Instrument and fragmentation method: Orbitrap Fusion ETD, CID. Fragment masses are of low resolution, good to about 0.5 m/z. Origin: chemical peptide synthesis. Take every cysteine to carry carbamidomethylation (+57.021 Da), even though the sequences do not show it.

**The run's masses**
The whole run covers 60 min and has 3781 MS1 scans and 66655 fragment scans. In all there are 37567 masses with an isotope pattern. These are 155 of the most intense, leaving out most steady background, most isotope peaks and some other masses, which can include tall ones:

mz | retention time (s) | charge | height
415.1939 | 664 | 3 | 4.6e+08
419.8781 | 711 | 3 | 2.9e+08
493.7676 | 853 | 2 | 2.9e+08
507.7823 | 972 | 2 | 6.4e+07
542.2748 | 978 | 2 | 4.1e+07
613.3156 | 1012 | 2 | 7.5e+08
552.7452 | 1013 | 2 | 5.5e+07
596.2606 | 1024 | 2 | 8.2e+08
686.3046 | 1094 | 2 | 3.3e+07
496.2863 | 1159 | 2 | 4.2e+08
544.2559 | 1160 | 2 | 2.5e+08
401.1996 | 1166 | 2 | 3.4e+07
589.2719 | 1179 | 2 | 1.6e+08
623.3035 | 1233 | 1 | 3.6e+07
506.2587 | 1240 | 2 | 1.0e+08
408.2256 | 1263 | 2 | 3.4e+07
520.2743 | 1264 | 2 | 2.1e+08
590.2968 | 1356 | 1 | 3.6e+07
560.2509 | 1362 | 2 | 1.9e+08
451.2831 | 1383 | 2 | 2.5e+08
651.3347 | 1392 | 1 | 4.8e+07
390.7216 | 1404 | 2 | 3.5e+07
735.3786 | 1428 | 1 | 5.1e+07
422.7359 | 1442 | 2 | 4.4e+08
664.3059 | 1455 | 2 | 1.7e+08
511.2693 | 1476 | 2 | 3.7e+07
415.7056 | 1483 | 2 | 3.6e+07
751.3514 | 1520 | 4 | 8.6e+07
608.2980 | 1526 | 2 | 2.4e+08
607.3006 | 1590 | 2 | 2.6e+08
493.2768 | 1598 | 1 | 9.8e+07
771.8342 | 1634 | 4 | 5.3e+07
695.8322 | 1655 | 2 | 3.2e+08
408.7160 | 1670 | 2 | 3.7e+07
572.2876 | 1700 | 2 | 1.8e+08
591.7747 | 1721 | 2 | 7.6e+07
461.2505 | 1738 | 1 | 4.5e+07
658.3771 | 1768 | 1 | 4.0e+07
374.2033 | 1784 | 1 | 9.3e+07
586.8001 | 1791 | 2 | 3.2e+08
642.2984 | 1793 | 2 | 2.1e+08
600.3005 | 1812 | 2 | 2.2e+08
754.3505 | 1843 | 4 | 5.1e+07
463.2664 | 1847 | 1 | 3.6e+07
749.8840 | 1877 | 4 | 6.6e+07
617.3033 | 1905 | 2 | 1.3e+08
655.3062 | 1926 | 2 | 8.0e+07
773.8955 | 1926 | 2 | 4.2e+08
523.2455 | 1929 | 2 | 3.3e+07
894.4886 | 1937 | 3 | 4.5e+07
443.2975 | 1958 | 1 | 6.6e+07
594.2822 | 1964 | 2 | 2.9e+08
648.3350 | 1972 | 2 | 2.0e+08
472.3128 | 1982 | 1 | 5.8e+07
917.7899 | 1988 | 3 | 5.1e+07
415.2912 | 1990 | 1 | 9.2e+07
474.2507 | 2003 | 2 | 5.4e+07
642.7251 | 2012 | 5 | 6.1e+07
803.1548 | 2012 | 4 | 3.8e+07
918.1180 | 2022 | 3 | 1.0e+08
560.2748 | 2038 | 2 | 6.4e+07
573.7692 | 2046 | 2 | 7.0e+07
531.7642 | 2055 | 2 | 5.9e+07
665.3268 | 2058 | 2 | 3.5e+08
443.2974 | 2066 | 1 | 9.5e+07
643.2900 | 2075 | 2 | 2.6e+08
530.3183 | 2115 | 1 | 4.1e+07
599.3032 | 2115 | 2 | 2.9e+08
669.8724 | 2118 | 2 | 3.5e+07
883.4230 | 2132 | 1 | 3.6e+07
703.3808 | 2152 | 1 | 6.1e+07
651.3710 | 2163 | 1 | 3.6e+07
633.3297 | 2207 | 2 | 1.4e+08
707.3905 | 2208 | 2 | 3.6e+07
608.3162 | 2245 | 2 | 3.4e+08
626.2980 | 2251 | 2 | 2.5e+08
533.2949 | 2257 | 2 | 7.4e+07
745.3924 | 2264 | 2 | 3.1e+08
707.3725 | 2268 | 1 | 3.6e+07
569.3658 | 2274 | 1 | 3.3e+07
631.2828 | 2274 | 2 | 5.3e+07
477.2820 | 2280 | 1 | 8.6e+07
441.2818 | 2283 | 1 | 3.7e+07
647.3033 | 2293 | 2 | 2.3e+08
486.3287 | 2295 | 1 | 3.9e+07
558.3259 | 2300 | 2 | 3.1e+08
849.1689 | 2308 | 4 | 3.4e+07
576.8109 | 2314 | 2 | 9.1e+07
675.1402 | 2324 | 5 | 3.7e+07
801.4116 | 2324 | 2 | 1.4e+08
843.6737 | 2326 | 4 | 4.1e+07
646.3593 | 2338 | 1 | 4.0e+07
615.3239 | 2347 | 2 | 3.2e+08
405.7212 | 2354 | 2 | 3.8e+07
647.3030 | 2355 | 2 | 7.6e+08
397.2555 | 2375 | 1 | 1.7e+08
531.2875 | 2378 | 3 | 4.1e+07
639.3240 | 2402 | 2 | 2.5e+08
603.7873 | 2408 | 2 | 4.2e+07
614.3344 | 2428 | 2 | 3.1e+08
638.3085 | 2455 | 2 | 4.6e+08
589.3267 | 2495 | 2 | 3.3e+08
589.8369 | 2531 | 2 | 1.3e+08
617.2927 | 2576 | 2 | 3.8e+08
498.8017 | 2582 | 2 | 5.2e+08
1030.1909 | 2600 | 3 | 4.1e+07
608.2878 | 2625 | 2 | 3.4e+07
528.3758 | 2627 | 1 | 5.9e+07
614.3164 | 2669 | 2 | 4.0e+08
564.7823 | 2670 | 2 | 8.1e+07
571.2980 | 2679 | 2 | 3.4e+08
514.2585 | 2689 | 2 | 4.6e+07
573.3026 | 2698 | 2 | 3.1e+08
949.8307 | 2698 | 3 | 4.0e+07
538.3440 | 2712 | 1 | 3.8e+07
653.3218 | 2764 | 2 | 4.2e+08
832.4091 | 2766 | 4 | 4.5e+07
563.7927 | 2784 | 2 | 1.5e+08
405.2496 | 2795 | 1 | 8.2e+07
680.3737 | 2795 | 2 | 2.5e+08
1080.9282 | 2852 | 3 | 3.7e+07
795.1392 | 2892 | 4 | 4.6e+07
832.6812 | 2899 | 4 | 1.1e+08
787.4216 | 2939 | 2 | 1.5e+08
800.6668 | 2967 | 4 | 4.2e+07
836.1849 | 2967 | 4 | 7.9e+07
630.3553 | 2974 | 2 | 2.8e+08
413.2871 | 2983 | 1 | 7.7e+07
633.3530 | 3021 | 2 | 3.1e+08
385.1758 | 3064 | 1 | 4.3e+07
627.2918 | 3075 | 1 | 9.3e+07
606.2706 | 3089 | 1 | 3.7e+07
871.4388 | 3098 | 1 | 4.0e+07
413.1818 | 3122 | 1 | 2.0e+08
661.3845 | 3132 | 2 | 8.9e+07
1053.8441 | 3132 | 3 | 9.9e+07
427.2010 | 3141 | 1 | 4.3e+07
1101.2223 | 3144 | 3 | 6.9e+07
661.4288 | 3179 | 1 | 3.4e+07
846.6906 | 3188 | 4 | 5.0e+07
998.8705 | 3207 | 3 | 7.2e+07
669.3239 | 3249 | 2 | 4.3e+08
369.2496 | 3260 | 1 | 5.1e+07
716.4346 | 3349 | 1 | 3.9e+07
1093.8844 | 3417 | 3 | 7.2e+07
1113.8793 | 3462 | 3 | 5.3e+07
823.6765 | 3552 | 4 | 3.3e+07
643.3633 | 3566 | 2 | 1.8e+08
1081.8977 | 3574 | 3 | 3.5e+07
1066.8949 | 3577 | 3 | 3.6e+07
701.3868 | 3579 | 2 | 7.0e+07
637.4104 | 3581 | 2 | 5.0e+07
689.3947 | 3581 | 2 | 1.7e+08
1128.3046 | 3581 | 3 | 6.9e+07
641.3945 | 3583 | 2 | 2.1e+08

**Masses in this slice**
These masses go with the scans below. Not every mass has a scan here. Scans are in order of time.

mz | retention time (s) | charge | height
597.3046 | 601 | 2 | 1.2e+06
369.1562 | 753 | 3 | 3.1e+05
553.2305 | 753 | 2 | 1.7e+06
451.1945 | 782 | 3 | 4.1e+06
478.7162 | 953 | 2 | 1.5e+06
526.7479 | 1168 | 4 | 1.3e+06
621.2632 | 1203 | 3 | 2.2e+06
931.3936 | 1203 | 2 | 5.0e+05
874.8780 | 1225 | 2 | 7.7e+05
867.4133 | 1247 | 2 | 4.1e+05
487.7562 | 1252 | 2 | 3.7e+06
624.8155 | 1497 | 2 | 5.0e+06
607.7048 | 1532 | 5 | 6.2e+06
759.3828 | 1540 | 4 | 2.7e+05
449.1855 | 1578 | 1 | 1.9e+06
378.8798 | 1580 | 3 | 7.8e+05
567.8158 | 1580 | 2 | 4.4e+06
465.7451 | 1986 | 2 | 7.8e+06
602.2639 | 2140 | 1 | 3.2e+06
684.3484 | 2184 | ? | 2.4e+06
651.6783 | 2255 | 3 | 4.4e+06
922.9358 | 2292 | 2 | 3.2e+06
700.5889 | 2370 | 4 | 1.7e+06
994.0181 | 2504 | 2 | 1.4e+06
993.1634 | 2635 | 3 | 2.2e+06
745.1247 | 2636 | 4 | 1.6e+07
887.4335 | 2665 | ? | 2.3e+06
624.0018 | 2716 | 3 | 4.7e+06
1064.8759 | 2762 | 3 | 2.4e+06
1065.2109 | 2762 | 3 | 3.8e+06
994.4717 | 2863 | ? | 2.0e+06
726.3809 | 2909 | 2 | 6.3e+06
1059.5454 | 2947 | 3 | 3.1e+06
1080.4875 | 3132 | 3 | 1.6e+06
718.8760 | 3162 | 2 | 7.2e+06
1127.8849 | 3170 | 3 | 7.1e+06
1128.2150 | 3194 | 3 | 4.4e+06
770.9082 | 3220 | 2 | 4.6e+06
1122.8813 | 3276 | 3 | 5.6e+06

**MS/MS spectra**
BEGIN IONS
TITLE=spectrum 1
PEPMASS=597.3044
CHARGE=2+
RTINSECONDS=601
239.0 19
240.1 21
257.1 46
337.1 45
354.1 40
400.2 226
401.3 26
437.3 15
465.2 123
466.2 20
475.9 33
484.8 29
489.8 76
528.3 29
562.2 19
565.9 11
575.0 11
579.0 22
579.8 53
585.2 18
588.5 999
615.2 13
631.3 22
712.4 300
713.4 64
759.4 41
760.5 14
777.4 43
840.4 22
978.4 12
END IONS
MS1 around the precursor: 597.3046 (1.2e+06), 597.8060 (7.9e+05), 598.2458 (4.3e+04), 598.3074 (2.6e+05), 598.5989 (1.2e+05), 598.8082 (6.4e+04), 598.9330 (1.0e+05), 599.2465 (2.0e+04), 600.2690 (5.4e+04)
Assigned peaks: y3 +PQR (400.2), y4 +Q (528.3), y6 +PS (712.4), y7 +Q (840.4), y8(2+) +Q (484.8), b3 +QPQ (354.1), b3-NH3 (337.1), b4-NH3 (465.2), b7-NH3 (777.4), prec-H2O(2+) (588.5), y3 13C (401.3), b4-NH3 13C (466.2), y6 13C (713.4)
Top candidate: QPQQPSQPQR
Assignment confidence: 99%

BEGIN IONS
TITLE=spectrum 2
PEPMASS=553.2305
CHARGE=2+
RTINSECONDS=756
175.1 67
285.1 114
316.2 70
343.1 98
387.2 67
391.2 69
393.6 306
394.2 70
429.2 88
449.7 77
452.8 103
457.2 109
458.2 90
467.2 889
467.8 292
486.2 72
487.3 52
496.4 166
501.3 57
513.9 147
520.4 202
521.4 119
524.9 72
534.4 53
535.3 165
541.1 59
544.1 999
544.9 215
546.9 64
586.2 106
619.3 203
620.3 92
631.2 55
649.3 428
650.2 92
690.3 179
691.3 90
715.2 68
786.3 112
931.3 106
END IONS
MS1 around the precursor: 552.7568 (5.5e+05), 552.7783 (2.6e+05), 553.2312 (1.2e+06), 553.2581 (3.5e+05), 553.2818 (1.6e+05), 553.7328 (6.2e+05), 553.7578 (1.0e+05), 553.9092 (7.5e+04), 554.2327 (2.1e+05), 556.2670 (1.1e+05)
Assigned peaks: y1 +R (175.1), y3 +TD (391.2), y4 +E (520.4), y5 +E (649.3), y6 +H (786.3), y6(2+) (393.6), y7(2+) +F (467.2), y8(2+) +D (524.9), b4 (457.2), b5 +E (586.2), b6 +E (715.2), b8 +TD (931.3), y5-H2O (631.2), y5-H2O(2+) (316.2), a4 (429.2), prec-H2O(2+) (544.1), y5 13C (650.2)
Top candidate: GDFHEETDR
Assignment confidence: 99%

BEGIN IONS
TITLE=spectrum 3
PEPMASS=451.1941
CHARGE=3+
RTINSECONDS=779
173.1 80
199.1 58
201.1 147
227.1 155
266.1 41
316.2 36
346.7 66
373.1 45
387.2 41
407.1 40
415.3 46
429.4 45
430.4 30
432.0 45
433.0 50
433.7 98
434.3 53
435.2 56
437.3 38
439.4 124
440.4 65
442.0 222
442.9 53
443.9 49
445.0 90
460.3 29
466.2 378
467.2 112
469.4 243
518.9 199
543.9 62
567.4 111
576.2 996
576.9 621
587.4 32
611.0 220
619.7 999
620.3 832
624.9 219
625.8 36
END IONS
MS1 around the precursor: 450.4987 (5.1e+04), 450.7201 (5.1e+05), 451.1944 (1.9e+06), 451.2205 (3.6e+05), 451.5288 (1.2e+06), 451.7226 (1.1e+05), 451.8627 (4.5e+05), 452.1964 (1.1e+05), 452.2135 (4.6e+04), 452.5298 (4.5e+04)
Assigned peaks: y2 +SC (266.1), y8(2+) (433.7), y9(2+) +A (469.4), y10(2+) +V (518.9), y11(2+) +D (576.2), y12(2+) +S (619.7), b2 +IS (201.1), b3 +D (316.2), b4 +V (415.3), b11(2+) (543.9), b12(2+) +S (587.4), y11-H2O(2+) (567.4), y12-H2O(2+) (611.0), b10-H2O(2+) (466.2), a2 (173.1)
Top candidate: ISDVAGPHGDHSC
Assignment confidence: 99%

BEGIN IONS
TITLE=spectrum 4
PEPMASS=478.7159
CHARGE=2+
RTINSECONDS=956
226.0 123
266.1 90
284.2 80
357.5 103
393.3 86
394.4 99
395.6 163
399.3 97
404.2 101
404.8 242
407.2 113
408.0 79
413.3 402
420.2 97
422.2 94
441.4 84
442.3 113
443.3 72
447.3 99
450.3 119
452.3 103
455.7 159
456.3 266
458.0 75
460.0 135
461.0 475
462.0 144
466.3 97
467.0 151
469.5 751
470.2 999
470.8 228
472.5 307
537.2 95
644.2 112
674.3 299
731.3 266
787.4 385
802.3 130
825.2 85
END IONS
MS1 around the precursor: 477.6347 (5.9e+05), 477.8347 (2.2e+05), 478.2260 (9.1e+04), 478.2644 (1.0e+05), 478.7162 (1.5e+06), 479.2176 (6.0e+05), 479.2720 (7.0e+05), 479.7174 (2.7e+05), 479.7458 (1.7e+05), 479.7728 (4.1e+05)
Assigned peaks: y3 +CQL (420.2), y5 +SH (644.2), y6 +S (731.3), y7 +A (802.3), y8(2+) +P (450.3), b3 +GPA (226.0), b6 +SSH (537.2), b8 +CQ (825.2), b8(2+) (413.3), prec-H2O(2+) (469.5)
Top candidate: GPASSHCQL
Assignment confidence: 99%

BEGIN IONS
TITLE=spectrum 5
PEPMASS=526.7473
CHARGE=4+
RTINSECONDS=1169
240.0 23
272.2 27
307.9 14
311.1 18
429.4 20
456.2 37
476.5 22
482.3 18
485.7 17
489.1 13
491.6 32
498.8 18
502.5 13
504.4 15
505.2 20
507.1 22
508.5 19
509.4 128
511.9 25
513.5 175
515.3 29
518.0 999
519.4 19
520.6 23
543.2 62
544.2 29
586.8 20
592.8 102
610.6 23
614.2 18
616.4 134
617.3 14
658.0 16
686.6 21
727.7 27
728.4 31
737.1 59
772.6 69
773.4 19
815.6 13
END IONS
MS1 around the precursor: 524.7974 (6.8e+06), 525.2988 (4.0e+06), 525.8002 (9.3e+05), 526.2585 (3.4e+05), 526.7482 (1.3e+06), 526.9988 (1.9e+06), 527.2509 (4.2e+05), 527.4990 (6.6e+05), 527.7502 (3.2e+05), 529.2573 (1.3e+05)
Assigned peaks: y3 +WNH (456.2), y4 +S (543.2), y17(3+) (592.8), y18(3+) +A (616.4), b10(2+) (513.5), b2-H2O (240.0), y4 13C (544.2)
Top candidate: EQAGRGPNQSHGIGTASWNH
Assignment confidence: 90%

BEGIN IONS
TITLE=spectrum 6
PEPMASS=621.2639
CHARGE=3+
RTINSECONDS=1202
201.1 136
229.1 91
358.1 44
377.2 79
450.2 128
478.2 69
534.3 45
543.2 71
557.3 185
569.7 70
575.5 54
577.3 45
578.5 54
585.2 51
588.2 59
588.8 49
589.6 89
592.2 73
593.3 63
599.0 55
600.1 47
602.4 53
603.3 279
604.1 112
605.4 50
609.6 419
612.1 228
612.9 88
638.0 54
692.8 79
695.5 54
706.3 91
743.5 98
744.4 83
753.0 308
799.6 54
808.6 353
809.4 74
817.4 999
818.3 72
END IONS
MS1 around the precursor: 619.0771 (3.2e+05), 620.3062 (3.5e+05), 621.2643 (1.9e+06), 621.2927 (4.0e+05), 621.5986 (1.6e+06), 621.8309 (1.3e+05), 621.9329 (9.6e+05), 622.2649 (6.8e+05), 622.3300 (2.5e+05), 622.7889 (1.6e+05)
Assigned peaks: y3 +SDR (377.2), y4 +T (478.2), y5 +N (592.2), y6 +N (706.3), y12(2+) (638.0), y13(2+) +D (695.5), y14(2+) +D (753.0), y15(2+) +E (817.4), b2 +DL (229.1), b3 +E (358.1), b10(2+) (543.2), b13(2+) +ANN (692.8), b14(2+) +T (743.5), b11-H2O(2+) (569.7), a2 (201.1)
Top candidate: DLEDDVHSSSANNTSDR
Assignment confidence: 99%

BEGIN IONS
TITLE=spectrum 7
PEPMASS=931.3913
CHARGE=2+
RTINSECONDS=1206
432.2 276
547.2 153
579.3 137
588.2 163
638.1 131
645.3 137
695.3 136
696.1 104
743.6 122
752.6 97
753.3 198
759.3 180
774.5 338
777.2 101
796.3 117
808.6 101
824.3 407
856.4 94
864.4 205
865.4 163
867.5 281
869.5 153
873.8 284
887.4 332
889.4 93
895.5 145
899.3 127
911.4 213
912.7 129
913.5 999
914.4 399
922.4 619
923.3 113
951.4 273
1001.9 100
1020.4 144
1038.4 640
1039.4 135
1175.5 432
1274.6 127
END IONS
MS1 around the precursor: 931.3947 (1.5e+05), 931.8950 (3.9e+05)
Assigned peaks: y7 (777.2), y8 +S (864.4), y9 +S (951.4), y10 +S (1038.4), y11 +H (1175.5), y12 +V (1274.6), y13(2+) +D (695.3), y16(2+) +LED (873.8), b5 (588.2), b7 +VH (824.3), b8 +S (911.4), y7-H2O (759.3), y10-H2O (1020.4), a7 (796.3), prec-H2O(2+) (922.4), y10 13C (1039.4)
Top candidate: DLEDDVHSSSANNTSDR
Assignment confidence: 99%

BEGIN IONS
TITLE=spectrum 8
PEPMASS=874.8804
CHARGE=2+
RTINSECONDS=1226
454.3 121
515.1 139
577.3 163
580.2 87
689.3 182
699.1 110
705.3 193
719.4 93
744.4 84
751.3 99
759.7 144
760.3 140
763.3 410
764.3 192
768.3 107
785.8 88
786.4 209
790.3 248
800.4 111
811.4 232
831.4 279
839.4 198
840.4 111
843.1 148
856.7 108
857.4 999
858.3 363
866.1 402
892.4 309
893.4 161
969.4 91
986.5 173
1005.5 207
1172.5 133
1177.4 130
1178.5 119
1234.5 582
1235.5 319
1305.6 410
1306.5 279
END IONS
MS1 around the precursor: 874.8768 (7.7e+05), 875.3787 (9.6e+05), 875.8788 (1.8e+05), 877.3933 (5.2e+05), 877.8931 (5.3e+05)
Assigned peaks: y5 (577.3), y7 +GE (763.3), y8 +E (892.4), y9 +I (1005.5), y11 +GD (1177.4), y12 +G (1234.5), y13 +A (1305.6), b5 (515.1), b8 +GGD (744.4), b9 +I (857.4), b10 +E (986.5), b12 +GE (1172.5), y6-NH3 (689.3), b9-H2O (839.4), b10-NH3 (969.4), prec-H2O(2+) (866.1), y7 13C (764.3), b9 13C (858.3), y8 13C (893.4), y11 13C (1178.5), y12 13C (1235.5), y13 13C (1306.5)
Top candidate: TENVAGGDIEGENCGAR
Assignment confidence: 99%

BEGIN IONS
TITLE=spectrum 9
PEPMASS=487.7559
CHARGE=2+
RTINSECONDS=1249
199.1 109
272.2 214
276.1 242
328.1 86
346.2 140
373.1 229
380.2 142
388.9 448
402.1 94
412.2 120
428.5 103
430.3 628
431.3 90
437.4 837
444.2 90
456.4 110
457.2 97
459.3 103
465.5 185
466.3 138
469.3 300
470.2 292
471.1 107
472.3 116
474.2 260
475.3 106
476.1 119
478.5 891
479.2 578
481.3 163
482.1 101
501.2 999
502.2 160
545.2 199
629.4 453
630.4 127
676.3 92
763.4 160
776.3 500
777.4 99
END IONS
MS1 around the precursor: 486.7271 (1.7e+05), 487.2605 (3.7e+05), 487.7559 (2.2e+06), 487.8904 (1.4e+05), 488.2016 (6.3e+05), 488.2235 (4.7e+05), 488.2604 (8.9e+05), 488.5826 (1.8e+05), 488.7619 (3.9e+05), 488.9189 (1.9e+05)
Assigned peaks: y2 +PR (272.2), y3 +T (373.1), y4 +G (430.3), y5 +A (501.2), y6 +Q (629.4), y7 +F (776.3), y7(2+) (388.9), y8(2+) +P (437.4), b2 +TP (199.1), b3 +F (346.2), b4 +Q (474.2), b5 +A (545.2), y4-H2O (412.2), b3-H2O (328.1), prec-H2O(2+) (478.5), y4 13C (431.3), b4 13C (475.3), y5 13C (502.2), y6 13C (630.4), y7 13C (777.4)
Top candidate: TPFQAGTPR
Assignment confidence: 99%

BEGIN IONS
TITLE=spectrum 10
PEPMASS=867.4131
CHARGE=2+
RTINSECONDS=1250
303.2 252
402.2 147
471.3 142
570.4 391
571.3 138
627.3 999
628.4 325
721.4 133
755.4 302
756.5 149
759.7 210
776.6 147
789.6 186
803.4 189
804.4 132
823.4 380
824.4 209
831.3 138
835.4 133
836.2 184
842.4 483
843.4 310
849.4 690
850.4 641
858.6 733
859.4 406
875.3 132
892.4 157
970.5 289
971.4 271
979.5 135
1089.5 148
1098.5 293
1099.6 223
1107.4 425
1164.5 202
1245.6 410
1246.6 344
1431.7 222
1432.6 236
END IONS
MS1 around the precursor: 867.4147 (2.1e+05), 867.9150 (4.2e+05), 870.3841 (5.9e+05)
Assigned peaks: y2 +QR (303.2), y3 +V (402.2), y5 +PA (570.4), y6 +G (627.3), y7 +Q (755.4), y8 +S (842.4), y9 +Q (970.5), y10 +Q (1098.5), y11 +F (1245.6), y14(2+) +NSA (759.7), b8 (892.4), b9 +S (979.5), b10 +Q (1107.4), b11 +G (1164.5), b14 +PAV (1431.7), b5-H2O (471.3), b8-NH3 (875.3), b10-H2O (1089.5), prec-H2O(2+) (858.6), y5 13C (571.3), y6 13C (628.4), y7 13C (756.5), y8 13C (843.4), y10 13C (1099.6), y11 13C (1246.6), b14 13C (1432.6)
Top candidate: SENSAFQQSQGPAVQR
Assignment confidence: 99%

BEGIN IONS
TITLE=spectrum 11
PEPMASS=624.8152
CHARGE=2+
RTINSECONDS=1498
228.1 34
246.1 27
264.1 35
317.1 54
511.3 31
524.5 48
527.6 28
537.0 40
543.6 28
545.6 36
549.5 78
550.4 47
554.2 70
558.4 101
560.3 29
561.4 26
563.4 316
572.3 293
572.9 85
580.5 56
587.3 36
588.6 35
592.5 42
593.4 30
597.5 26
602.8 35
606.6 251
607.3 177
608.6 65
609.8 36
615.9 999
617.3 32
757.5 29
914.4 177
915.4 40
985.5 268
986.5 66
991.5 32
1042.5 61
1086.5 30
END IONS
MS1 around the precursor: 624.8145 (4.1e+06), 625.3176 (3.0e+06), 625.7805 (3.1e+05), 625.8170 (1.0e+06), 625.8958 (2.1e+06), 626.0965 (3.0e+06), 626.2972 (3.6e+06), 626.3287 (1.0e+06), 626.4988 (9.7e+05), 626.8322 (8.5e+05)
Assigned peaks: y3 +GTS (264.1), y8 (757.5), y10 +YA (991.5), b6 (563.4), b9 +HTL (914.4), b10 +A (985.5), b11 +G (1042.5), b12(2+) +T (572.3), y3-H2O (246.1), y4-H2O (317.1), prec-H2O(2+) (615.9), b9 13C (915.4), b10 13C (986.5)
Top candidate: ASVYAAHTLAGTS
Assignment confidence: 99%

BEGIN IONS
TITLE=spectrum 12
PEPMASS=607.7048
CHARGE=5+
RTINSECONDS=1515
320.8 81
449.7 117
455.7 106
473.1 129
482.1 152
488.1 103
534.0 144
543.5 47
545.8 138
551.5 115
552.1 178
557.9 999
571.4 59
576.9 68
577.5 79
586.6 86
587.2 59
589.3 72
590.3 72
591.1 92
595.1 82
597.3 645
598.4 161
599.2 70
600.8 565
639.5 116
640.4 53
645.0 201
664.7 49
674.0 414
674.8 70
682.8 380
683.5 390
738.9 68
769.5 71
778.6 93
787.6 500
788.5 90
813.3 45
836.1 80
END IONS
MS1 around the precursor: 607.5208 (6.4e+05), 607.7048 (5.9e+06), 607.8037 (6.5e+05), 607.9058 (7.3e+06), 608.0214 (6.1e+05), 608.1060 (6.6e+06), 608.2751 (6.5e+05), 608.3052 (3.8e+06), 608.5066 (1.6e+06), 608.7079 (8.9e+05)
Assigned peaks: y6(2+) (320.8), y12(2+) (645.0), y14(2+) +ST (738.9), y15(2+) +P (787.6), y16(2+) +P (836.1), y16(3+) (557.9), b11(2+) (534.0), b13(2+) +PN (639.5), b14(2+) +S (682.8), b15(3+) +P (488.1), y15-H2O(2+) (778.6)
Top candidate: PGSTAHPPHAIPNSPPSTPVPHSMPPSPSR
Assignment confidence: 90%

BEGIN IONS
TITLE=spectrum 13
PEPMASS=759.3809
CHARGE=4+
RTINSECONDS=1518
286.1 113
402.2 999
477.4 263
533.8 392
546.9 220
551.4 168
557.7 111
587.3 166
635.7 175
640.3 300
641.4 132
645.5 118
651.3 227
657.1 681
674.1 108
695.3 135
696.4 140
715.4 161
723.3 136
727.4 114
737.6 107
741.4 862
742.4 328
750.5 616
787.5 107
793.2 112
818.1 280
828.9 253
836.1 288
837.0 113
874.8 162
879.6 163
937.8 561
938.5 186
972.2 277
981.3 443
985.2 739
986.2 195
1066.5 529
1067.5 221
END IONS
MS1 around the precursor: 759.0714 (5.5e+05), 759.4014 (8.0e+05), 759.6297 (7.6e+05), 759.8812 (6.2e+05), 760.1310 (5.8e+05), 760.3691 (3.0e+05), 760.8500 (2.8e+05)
The same neutral mass as scan 12, in a different charge state and at about the same time. Recurring here: scan 12's b11(2+), y15(2+), y16(2+) and y16(3+).
Assigned peaks: y6 (640.3), y10(2+) (546.9), y15(2+) (787.5), y16(2+) +P (836.1), y16(3+) (557.7), y17(2+) +S (879.6), y19(2+) +PN (985.2), y19(3+) (657.1), y24(3+) (828.9), y25(3+) +H (874.8), b6 (551.4), b10(2+) (477.4), b11 +I (1066.5), b11(2+) (533.8), b20(2+) (972.2), b8-H2O (727.4), y6 13C (641.4), b11 13C (1067.5)
Top candidate: PGSTAHPPHAIPNSPPSTPVPHSMPPSPSR
Assignment confidence: 90%

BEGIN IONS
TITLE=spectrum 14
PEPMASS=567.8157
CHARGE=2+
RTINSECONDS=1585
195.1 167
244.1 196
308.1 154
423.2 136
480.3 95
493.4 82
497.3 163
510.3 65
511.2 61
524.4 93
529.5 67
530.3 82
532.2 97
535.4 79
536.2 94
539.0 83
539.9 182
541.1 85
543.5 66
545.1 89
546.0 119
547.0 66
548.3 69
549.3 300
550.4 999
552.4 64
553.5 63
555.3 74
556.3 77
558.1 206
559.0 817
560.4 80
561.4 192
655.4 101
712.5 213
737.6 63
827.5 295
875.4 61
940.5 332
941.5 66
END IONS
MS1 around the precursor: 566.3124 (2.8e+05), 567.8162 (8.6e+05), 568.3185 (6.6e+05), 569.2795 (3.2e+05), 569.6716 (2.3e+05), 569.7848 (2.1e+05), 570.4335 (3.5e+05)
Assigned peaks: y7 (655.4), y8 +G (712.5), y9 +D (827.5), y10 +L (940.5), b2 +GH (195.1), b3 +L (308.1), b4 +D (423.2), b5 +G (480.3), b10 (875.4), y11-H2O(2+) (530.3), prec-H2O(2+) (559.0), y10 13C (941.5)
Top candidate: GHLDGPGGAILK
Assignment confidence: 99%

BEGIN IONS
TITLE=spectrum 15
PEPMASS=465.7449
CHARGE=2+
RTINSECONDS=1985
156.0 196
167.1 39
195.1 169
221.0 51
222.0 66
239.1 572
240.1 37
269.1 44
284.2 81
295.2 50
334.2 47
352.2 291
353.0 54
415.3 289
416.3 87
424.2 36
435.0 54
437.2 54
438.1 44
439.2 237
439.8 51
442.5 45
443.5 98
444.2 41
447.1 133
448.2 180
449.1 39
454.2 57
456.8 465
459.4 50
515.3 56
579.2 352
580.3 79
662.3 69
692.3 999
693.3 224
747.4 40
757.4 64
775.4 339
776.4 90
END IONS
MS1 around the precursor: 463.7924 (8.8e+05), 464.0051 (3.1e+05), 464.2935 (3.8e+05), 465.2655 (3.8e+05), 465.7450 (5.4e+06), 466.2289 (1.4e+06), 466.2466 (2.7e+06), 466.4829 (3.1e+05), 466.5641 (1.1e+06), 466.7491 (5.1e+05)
Assigned peaks: y1 +H (156.0), y2 +L (269.1), y4 +YF (579.2), y5 +L (692.3), y6(2+) +H (415.3), b2 +TH (239.1), b3 +L (352.2), b4 +Y (515.3), b5 +F (662.3), b6 +L (775.4), b2-H2O (221.0), b3-H2O (334.2), b6-H2O (757.4), a6 (747.4), prec-H2O(2+) (456.8), b3 13C (353.0), y4 13C (580.3), y5 13C (693.3), b6 13C (776.4)
Top candidate: THLYFLH
Assignment confidence: 99%

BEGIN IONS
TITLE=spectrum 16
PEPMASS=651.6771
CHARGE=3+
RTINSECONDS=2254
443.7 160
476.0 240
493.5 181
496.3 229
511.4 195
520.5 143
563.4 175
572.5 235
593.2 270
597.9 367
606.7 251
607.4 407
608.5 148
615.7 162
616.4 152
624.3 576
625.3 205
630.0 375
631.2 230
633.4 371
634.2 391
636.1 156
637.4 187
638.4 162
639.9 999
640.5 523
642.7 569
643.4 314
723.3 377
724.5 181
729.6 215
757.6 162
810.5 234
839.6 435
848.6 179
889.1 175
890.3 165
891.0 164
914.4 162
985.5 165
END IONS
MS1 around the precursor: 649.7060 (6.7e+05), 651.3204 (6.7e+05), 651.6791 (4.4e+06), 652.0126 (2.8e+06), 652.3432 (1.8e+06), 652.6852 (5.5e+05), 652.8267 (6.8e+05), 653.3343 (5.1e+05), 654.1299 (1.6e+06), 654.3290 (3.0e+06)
Compared with scan 11, this peptide measures about 704.39 Da heavier. The peaks in common include scan 11's b9, b10 and b12(2+).
Assigned peaks: y4 (496.3), y5 +Q (624.3), y6 +V (723.3), y7 +S (810.5), y10(2+) +AGT (520.5), y16(2+) (848.6), b9 (914.4), b10 +A (985.5), b10(2+) (493.5), b12(2+) +GT (572.5), b13(2+) +S (615.7), b15(2+) +VQ (729.6), b6 or b12-H2O(2+) (563.4), y5 13C (625.3), y6 13C (724.5)
Top candidate: ASVYAAHTLAGTSVQNILH
Assignment confidence: 90%

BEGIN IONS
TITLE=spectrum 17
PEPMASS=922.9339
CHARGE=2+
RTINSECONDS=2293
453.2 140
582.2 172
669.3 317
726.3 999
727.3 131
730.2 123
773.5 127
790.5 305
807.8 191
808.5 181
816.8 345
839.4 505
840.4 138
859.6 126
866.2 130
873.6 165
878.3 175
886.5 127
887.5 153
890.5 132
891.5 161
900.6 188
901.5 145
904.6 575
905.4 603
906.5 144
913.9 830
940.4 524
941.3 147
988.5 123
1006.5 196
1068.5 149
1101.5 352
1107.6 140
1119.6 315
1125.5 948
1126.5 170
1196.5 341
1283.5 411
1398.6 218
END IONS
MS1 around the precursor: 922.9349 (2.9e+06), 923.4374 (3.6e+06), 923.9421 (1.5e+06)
Assigned peaks: y3 +YDR (453.2), y4 +E (582.2), y5 +S (669.3), y6 +G (726.3), y7 +L (839.4), y8 +T (940.4), y9 +Q (1068.5), y10 +G (1125.5), y11 +A (1196.5), y12 +S (1283.5), y13 +D (1398.6), y14(2+) +F (773.5), y15(2+) +S (816.8), y16(2+) +L (873.6), b9 (905.4), b10 +T (1006.5), b11 +L (1119.6), b9-H2O (887.5), b10-H2O (988.5), b11-H2O (1101.5), prec-H2O(2+) (913.9), y6 13C (727.3), y7 13C (840.4), b9 13C (906.5), y8 13C (941.3), y10 13C (1126.5)
Top candidate: VLSFDSAGQTLGSEYDR
Assignment confidence: 99%

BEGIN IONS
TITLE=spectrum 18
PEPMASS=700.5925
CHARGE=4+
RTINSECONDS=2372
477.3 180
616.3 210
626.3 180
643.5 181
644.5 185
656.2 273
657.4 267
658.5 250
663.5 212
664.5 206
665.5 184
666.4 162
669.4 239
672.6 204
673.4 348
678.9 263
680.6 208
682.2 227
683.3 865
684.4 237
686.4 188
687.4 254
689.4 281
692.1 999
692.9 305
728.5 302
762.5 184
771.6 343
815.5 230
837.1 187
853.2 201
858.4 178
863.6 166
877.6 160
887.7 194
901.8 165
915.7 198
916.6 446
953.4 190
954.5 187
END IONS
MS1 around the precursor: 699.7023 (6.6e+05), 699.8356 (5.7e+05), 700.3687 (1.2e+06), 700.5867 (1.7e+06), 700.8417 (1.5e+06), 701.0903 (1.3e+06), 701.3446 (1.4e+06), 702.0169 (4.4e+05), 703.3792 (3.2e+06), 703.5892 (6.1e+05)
Assigned peaks: y8 (953.4), y14(2+) (771.6), y15(2+) +M (837.1), y16(2+) +T (887.7), b7 (656.2), b14(2+) (673.4)
Top candidate: PGGSYGHLSIGTMSPSLGFPAQMNHQK
Assignment confidence: 90%

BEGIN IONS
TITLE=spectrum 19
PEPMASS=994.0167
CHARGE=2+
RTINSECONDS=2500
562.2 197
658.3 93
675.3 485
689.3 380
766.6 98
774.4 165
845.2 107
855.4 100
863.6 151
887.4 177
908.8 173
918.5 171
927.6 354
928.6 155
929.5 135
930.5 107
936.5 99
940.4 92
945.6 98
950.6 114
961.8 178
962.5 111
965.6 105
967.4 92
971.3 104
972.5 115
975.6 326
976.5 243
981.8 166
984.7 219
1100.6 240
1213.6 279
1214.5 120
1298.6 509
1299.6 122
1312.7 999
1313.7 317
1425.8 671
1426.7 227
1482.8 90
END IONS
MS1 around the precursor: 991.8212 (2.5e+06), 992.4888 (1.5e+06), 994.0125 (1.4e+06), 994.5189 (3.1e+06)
Assigned peaks: y6 (675.3), y7 +V (774.4), y8 +L (887.4), y13 (1298.6), y17(2+) (845.2), y20(2+) +LGA (965.6), b8 (689.3), b11 +PSG (930.5), b13 +GI (1100.6), b14 +L (1213.6), b15 +V (1312.7), b16 +L (1425.8), b17 +G (1482.8), b19(2+) +QD (863.6), b20(2+) +Q (927.6), y6-NH3 (658.3), b10-H2O (855.4), y5 or a7 (562.2), b14 13C (1214.5), y13 13C (1299.6), b15 13C (1313.7), b16 13C (1426.7)
Top candidate: GLGAGHPVPSGGILVLGQDQD
Assignment confidence: 99%

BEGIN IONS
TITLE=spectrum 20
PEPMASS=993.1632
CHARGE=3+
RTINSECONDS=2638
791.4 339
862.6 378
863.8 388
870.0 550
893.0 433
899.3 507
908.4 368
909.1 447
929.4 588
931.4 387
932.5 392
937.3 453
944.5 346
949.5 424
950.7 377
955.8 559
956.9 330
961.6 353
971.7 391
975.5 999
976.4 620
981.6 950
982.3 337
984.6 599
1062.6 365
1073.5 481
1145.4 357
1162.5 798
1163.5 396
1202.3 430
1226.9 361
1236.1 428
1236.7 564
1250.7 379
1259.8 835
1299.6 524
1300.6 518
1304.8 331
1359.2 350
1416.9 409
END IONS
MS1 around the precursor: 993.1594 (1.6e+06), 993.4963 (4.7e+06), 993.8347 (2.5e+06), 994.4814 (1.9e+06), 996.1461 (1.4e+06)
Assigned peaks: y8 (932.5), y10 +TE (1162.5), y11 +H (1299.6), y22(2+) (1236.1), b17(2+) (908.4), b21(2+) (1145.4), y10 13C (1163.5), y11 13C (1300.6)
Top candidate: LGLSHSQLTEELVASLHTENELDQADK
Assignment confidence: 90%

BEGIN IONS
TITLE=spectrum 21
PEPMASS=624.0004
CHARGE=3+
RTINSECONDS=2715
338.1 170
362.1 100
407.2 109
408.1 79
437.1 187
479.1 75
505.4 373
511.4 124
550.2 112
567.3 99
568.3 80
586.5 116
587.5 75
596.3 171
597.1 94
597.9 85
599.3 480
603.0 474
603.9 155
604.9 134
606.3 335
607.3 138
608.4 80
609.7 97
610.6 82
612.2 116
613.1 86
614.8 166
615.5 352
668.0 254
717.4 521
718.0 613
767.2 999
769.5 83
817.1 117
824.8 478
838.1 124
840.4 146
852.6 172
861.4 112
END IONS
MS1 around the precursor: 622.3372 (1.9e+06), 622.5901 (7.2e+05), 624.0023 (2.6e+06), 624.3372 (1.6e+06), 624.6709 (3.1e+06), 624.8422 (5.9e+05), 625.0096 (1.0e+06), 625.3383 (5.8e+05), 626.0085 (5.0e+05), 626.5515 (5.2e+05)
Assigned peaks: y3 +DM[+15.9949]G (338.1), y4 +V (437.1), y8 (861.4), b10(2+) (505.4), b13(2+) +PVE (668.0), b14(2+) +V (717.4), b15(2+) +V (767.2), b16(2+) +D (824.8), b16(3+) (550.2), b17(3+) +M[+15.9949] (599.3), b5-H2O (596.3)
Top candidate: HLLHLPGLGAPVEVVDM[+15.9949]G
Assignment confidence: 90%

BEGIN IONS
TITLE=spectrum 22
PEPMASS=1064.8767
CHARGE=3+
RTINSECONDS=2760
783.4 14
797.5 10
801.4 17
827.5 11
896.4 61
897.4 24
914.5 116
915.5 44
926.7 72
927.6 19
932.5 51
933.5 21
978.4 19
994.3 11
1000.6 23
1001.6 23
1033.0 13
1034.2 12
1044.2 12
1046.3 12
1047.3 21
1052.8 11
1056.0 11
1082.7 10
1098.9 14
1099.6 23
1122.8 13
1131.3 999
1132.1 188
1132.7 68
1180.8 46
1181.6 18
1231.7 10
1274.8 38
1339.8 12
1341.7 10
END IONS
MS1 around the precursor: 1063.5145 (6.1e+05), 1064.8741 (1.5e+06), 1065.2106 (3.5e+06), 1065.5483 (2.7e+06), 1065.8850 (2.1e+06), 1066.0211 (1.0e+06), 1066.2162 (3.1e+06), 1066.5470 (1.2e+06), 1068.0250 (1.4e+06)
Assigned peaks: y17(2+) (926.7), y21(2+) (1131.3), y22(2+) +V (1180.8), y24(2+) +ST (1274.8), b9 (932.5), b9-H2O (914.5), a10 (1001.6), b9-H2O 13C (915.5), b9 13C (933.5)
Top candidate: MLSALESTVPPSQPPPVGTSAIHM[+15.9949]SLLEMR
Assignment confidence: 30%
Lower-ranked matches: MLSALESTVPPSQPPPVGTSAIHMSLLEM[+15.9949]R (25%)

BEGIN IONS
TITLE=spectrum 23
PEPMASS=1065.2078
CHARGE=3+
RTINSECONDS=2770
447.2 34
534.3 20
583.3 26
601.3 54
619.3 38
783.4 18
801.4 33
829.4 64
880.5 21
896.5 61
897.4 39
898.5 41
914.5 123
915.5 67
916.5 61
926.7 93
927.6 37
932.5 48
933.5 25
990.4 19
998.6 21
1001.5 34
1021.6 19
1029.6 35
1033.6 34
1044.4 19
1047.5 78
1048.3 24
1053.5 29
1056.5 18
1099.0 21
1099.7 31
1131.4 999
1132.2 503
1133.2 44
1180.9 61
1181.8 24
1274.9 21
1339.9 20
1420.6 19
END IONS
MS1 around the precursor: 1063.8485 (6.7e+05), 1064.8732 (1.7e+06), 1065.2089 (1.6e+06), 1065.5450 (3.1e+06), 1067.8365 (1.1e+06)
Assigned peaks: y15(2+) (829.4), y17(2+) +PP (926.7), y21(2+) (1131.4), y22(2+) +V (1180.9), y24(2+) +ST (1274.9), b9 (932.5), b10 +P (1029.6), b9-H2O (914.5), b9-H2O 13C (915.5), b9 13C (933.5)
Top candidate: MLSALESTVPPSQPPPVGTSAIHM[+15.9949]SLLEMR picked at isotope +1
Assignment confidence: 50%
Lower-ranked matches: MLSALESTVPPSQPPPVGTSAIHMSLLEM[+15.9949]R picked at isotope +1 (40%)

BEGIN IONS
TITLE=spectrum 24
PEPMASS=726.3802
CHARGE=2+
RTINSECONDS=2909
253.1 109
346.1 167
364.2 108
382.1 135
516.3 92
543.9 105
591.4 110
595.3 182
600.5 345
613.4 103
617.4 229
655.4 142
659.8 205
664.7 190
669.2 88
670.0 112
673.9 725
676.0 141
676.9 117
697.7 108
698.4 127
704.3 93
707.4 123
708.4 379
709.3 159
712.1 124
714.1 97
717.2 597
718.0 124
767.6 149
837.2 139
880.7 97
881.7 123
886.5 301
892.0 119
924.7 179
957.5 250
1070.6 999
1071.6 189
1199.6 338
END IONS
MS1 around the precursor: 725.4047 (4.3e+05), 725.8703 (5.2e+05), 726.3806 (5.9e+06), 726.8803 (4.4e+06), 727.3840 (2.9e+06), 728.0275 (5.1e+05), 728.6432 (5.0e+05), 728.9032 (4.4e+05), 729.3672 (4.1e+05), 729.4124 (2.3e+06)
Assigned peaks: y2 +FS (253.1), y3 +E (382.1), b5 (516.3), b8 +RDV (886.5), b9 +A (957.5), b10 +I (1070.6), b11 +E (1199.6), b11(2+) (600.5), b12(2+) +F (673.9), b6-NH3 (655.4), prec-H2O(2+) (717.2), b10 13C (1071.6)
Top candidate: GPLTFRDVAIEFS
Assignment confidence: 99%

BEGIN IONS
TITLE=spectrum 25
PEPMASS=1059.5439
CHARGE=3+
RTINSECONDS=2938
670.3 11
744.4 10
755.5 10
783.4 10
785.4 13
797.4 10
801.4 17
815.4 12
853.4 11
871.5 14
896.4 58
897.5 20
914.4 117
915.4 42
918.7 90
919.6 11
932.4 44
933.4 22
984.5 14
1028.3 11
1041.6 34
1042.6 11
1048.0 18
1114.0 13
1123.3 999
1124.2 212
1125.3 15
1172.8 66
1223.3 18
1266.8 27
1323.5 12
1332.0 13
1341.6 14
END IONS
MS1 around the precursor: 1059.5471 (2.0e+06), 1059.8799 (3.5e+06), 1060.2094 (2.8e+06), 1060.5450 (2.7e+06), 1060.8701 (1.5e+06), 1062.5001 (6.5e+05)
Assigned peaks: y17(2+) (918.7), y21(2+) (1123.3), y22(2+) +V (1172.8), y24(2+) +ST (1266.8), b9 (932.4), b9-H2O (914.4), b9-H2O 13C (915.4), b9 13C (933.4)
Top candidate: MLSALESTVPPSQPPPVGTSAIHMSLLEMR
Assignment confidence: 60%

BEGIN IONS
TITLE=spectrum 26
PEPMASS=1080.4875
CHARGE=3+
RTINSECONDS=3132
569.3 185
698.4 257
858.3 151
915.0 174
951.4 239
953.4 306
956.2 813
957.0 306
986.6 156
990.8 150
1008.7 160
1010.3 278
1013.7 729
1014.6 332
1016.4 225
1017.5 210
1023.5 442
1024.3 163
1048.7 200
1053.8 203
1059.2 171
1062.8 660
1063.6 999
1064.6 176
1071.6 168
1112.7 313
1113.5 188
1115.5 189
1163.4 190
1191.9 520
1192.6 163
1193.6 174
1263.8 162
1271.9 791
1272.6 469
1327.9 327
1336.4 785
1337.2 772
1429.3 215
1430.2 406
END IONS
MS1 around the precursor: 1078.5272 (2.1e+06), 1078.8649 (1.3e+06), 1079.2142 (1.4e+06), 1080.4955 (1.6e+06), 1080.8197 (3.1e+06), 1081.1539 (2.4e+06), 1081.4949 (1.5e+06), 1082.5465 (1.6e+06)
Assigned peaks: y16(2+) (956.2), y17(2+) +D (1013.7), y18(2+) +V (1062.8), y19(2+) +V (1112.7), y20(2+) +T (1163.4), y21(2+) +G (1191.9), y22(2+) +C (1271.9), y23(2+) +E (1336.4), y24(2+) +W (1429.3), y24(3+) (953.4), y26(3+) +PL (1023.5), b5 (569.3), b6 +E (698.4), b7 +C (858.3), b9 +GT (1016.4), b10 +V (1115.5)
Top candidate: DGPLWECGTVVDPTAFVHSCVYDLCSVR
Assignment confidence: 90%

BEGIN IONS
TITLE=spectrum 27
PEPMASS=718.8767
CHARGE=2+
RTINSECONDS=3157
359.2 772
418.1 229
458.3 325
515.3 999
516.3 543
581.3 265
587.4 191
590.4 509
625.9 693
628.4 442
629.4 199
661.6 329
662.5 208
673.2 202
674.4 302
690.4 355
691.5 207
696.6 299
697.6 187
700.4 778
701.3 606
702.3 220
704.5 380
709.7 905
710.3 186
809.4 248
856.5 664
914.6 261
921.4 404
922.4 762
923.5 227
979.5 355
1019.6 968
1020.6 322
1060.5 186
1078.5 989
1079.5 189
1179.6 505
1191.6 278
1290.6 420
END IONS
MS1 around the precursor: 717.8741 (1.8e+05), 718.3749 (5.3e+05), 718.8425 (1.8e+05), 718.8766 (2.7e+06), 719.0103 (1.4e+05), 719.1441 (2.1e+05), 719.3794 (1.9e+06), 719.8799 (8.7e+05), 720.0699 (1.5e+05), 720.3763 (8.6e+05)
Assigned peaks: y3 +LVK (359.2), y4 +V (458.3), y5 +G (515.3), y6 +L (628.4), y8 +DL (856.5), y9 +Y (1019.6), y10 +C (1179.6), y10(2+) (590.4), y11(2+) +A (625.9), y12(2+) +A (661.6), b4 (418.1), b5 +Y (581.3), b7 +DL (809.4), b8 +L (922.4), b9 +G (979.5), b10 +V (1078.5), b11 +L (1191.6), b12 +V (1290.6), b10-H2O (1060.5), prec-H2O(2+) (709.7), y6 13C (629.4), b8 13C (923.5), y9 13C (1020.6), b10 13C (1079.5)
Top candidate: DAACYDLLGVLVK
Assignment confidence: 99%

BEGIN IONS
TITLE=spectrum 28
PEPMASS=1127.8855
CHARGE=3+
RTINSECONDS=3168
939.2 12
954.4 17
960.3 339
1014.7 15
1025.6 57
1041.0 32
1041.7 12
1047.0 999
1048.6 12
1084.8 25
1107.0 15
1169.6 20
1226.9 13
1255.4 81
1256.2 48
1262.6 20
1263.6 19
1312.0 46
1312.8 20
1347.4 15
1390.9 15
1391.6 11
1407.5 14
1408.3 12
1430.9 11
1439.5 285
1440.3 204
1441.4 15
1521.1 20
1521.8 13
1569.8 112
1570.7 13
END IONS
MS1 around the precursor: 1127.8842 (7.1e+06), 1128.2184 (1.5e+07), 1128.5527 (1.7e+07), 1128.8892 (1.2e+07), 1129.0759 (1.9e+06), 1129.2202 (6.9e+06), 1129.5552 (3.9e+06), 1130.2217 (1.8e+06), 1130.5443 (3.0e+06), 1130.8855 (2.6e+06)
Assigned peaks: y11 (1262.6), y21(2+) (1255.4), y22(2+) +L (1312.0), y25(2+) +PSA (1439.5), y25(3+) (960.3), y26(2+) +Y (1521.1), y27(3+) +P (1047.0), y11 13C (1263.6)
Top candidate: MLPYPSALGDQYWEEILLPKNGENVETM[+15.9949]K
Assignment confidence: 90%

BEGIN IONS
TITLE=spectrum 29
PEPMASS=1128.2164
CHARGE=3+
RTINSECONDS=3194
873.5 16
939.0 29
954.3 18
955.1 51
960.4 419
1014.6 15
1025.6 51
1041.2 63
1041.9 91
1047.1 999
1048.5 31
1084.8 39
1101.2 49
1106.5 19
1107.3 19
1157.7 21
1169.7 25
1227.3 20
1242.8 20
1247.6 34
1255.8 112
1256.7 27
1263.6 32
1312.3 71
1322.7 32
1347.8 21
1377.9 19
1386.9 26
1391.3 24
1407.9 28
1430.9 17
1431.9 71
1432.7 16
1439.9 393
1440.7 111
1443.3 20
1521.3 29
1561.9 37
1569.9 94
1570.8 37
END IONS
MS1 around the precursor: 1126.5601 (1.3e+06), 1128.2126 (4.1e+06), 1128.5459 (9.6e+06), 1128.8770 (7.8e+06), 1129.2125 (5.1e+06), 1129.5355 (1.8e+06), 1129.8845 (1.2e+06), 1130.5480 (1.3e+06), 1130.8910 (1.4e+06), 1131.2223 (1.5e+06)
Relative to scan 28, this peptide measures about 0.99 Da heavier. The peaks in common include that scan's y21(2+), y22(2+), y25(2+), y25(3+), y26(2+) and y27(3+).
Assigned peaks: y11 (1263.6), y19(2+) (1169.7), y20(2+) +D (1227.3), y21(2+) +G (1255.8), y22(2+) +L (1312.3), y23(2+) +A (1347.8), y24(2+) +S (1391.3), y25(2+) +P (1439.9), y25(3+) (960.4), y26(2+) +Y (1521.3), y27(2+) +P (1569.9), y27(3+) (1047.1), b8 (873.5)
Top candidate: MLPYPSALGDQYWEEILLPKN[+0.9840]GENVETM[+15.9949]K
Assignment confidence: 60%
Lower-ranked matches: MLPYPSALGDQYWEEILLPKNGEN[+0.9840]VETM[+15.9949]K (15%)

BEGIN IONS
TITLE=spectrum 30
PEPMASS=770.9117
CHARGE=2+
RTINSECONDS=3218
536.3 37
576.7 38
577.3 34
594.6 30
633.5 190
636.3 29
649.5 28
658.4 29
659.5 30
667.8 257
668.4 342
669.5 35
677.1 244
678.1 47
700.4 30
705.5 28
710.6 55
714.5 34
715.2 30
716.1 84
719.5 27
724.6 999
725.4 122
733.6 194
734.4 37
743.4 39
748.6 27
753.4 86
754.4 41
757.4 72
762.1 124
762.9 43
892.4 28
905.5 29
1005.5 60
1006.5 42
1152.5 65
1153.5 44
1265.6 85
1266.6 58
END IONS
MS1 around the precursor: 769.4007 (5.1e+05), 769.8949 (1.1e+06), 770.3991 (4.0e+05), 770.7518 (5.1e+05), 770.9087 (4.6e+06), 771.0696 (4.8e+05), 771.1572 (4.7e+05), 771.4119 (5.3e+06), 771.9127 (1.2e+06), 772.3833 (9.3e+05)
Assigned peaks: y5 (536.3), y6 +L (649.5), y8 +QQ (905.5), b6 (636.3), b8 +QQ (892.4), b9 +L (1005.5), b10 +F (1152.5), b11 +L (1265.6), b11(2+) (633.5), b12(2+) +S (677.1), b13(2+) +L (733.6), b12-H2O(2+) (667.8), b13-H2O(2+) (724.6), prec-H2O(2+) (762.1), b9 13C (1006.5), b10 13C (1153.5), b11 13C (1266.6)
Top candidate: HDAAQLQQLFLSLG
Assignment confidence: 99%

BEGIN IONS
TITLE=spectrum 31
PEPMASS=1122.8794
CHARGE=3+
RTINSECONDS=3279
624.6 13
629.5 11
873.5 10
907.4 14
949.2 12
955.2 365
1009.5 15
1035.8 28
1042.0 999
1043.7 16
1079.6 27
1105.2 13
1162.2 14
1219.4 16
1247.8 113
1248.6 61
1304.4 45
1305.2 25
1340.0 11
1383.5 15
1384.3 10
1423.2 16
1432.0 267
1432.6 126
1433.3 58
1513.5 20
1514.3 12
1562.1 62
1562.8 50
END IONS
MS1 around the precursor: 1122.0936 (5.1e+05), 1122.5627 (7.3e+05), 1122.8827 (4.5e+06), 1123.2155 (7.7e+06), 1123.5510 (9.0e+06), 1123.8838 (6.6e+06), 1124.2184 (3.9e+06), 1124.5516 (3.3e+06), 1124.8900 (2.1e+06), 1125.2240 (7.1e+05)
Against scan 28, this peptide measures about 15.02 Da lighter. Shifted by that mass, divided by the ion's charge: that scan's y22(2+) to 1304.4, y25(2+) to 1432.0, y25(3+) to 955.2, y27(3+) to 1042.0.
Assigned peaks: y22(2+) (1304.4), y25(2+) +PSA (1432.0), y25(3+) (955.2), y27(2+) +PY (1562.1), y27(3+) (1042.0), y28(3+) +L (1079.6), y21(2+) or y11 (1247.8)
Top candidate: MLPYPSALGDQYWEEILLPKN[+0.9840]GENVETMK
Assignment confidence: 65%
Lower-ranked matches: MLPYPSALGDQ[+0.9840]YWEEILLPKNGENVETMK (10%)

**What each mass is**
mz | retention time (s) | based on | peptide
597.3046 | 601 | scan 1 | QPQQPSQPQR
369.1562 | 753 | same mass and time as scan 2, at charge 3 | GDFHEETDR
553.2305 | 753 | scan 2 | GDFHEETDR
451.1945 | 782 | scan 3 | ISDVAGPHGDHSC
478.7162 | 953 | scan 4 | GPASSHCQL
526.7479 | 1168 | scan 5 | EQAGRGPNQSHGIGTASWNH
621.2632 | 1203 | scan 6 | DLEDDVHSSSANNTSDR
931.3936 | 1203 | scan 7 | DLEDDVHSSSANNTSDR
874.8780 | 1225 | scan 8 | TENVAGGDIEGENCGAR
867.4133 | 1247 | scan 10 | SENSAFQQSQGPAVQR
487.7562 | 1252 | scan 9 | TPFQAGTPR
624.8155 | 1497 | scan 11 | ASVYAAHTLAGTS
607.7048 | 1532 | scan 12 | PGSTAHPPHAIPNSPPSTPVPHSMPPSPSR
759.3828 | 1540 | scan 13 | PGSTAHPPHAIPNSPPSTPVPHSMPPSPSR
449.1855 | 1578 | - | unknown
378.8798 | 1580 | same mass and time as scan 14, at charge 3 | GHLDGPGGAILK
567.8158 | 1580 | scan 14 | GHLDGPGGAILK
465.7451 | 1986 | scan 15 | THLYFLH
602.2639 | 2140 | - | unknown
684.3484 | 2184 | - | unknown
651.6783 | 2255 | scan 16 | ASVYAAHTLAGTSVQNILH
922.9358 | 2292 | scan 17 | VLSFDSAGQTLGSEYDR
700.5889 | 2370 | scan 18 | PGGSYGHLSIGTMSPSLGFPAQMNHQK
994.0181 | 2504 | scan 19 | GLGAGHPVPSGGILVLGQDQD
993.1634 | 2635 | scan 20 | LGLSHSQLTEELVASLHTENELDQADK
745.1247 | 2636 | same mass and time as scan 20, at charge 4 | LGLSHSQLTEELVASLHTENELDQADK
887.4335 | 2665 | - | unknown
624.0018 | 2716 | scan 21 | HLLHLPGLGAPVEVVDM[+15.9949]G
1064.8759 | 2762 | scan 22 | MLSALESTVPPSQPPPVGTSAIHM[+15.9949]SLLEMR (only a guess)
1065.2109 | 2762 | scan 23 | MLSALESTVPPSQPPPVGTSAIHM[+15.9949]SLLEMR picked at isotope +1 (site uncertain)
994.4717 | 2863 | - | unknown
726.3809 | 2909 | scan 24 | GPLTFRDVAIEFS
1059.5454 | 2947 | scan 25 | MLSALESTVPPSQPPPVGTSAIHMSLLEMR (uncertain)
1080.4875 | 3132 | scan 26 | DGPLWECGTVVDPTAFVHSCVYDLCSVR
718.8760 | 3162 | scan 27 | DAACYDLLGVLVK
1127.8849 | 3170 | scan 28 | MLPYPSALGDQYWEEILLPKNGENVETM[+15.9949]K
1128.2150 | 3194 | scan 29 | MLPYPSALGDQYWEEILLPKN[+0.9840]GENVETM[+15.9949]K (uncertain)
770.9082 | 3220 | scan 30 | HDAAQLQQLFLSLG
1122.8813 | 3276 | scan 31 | MLPYPSALGDQYWEEILLPKN[+0.9840]GENVETMK (uncertain)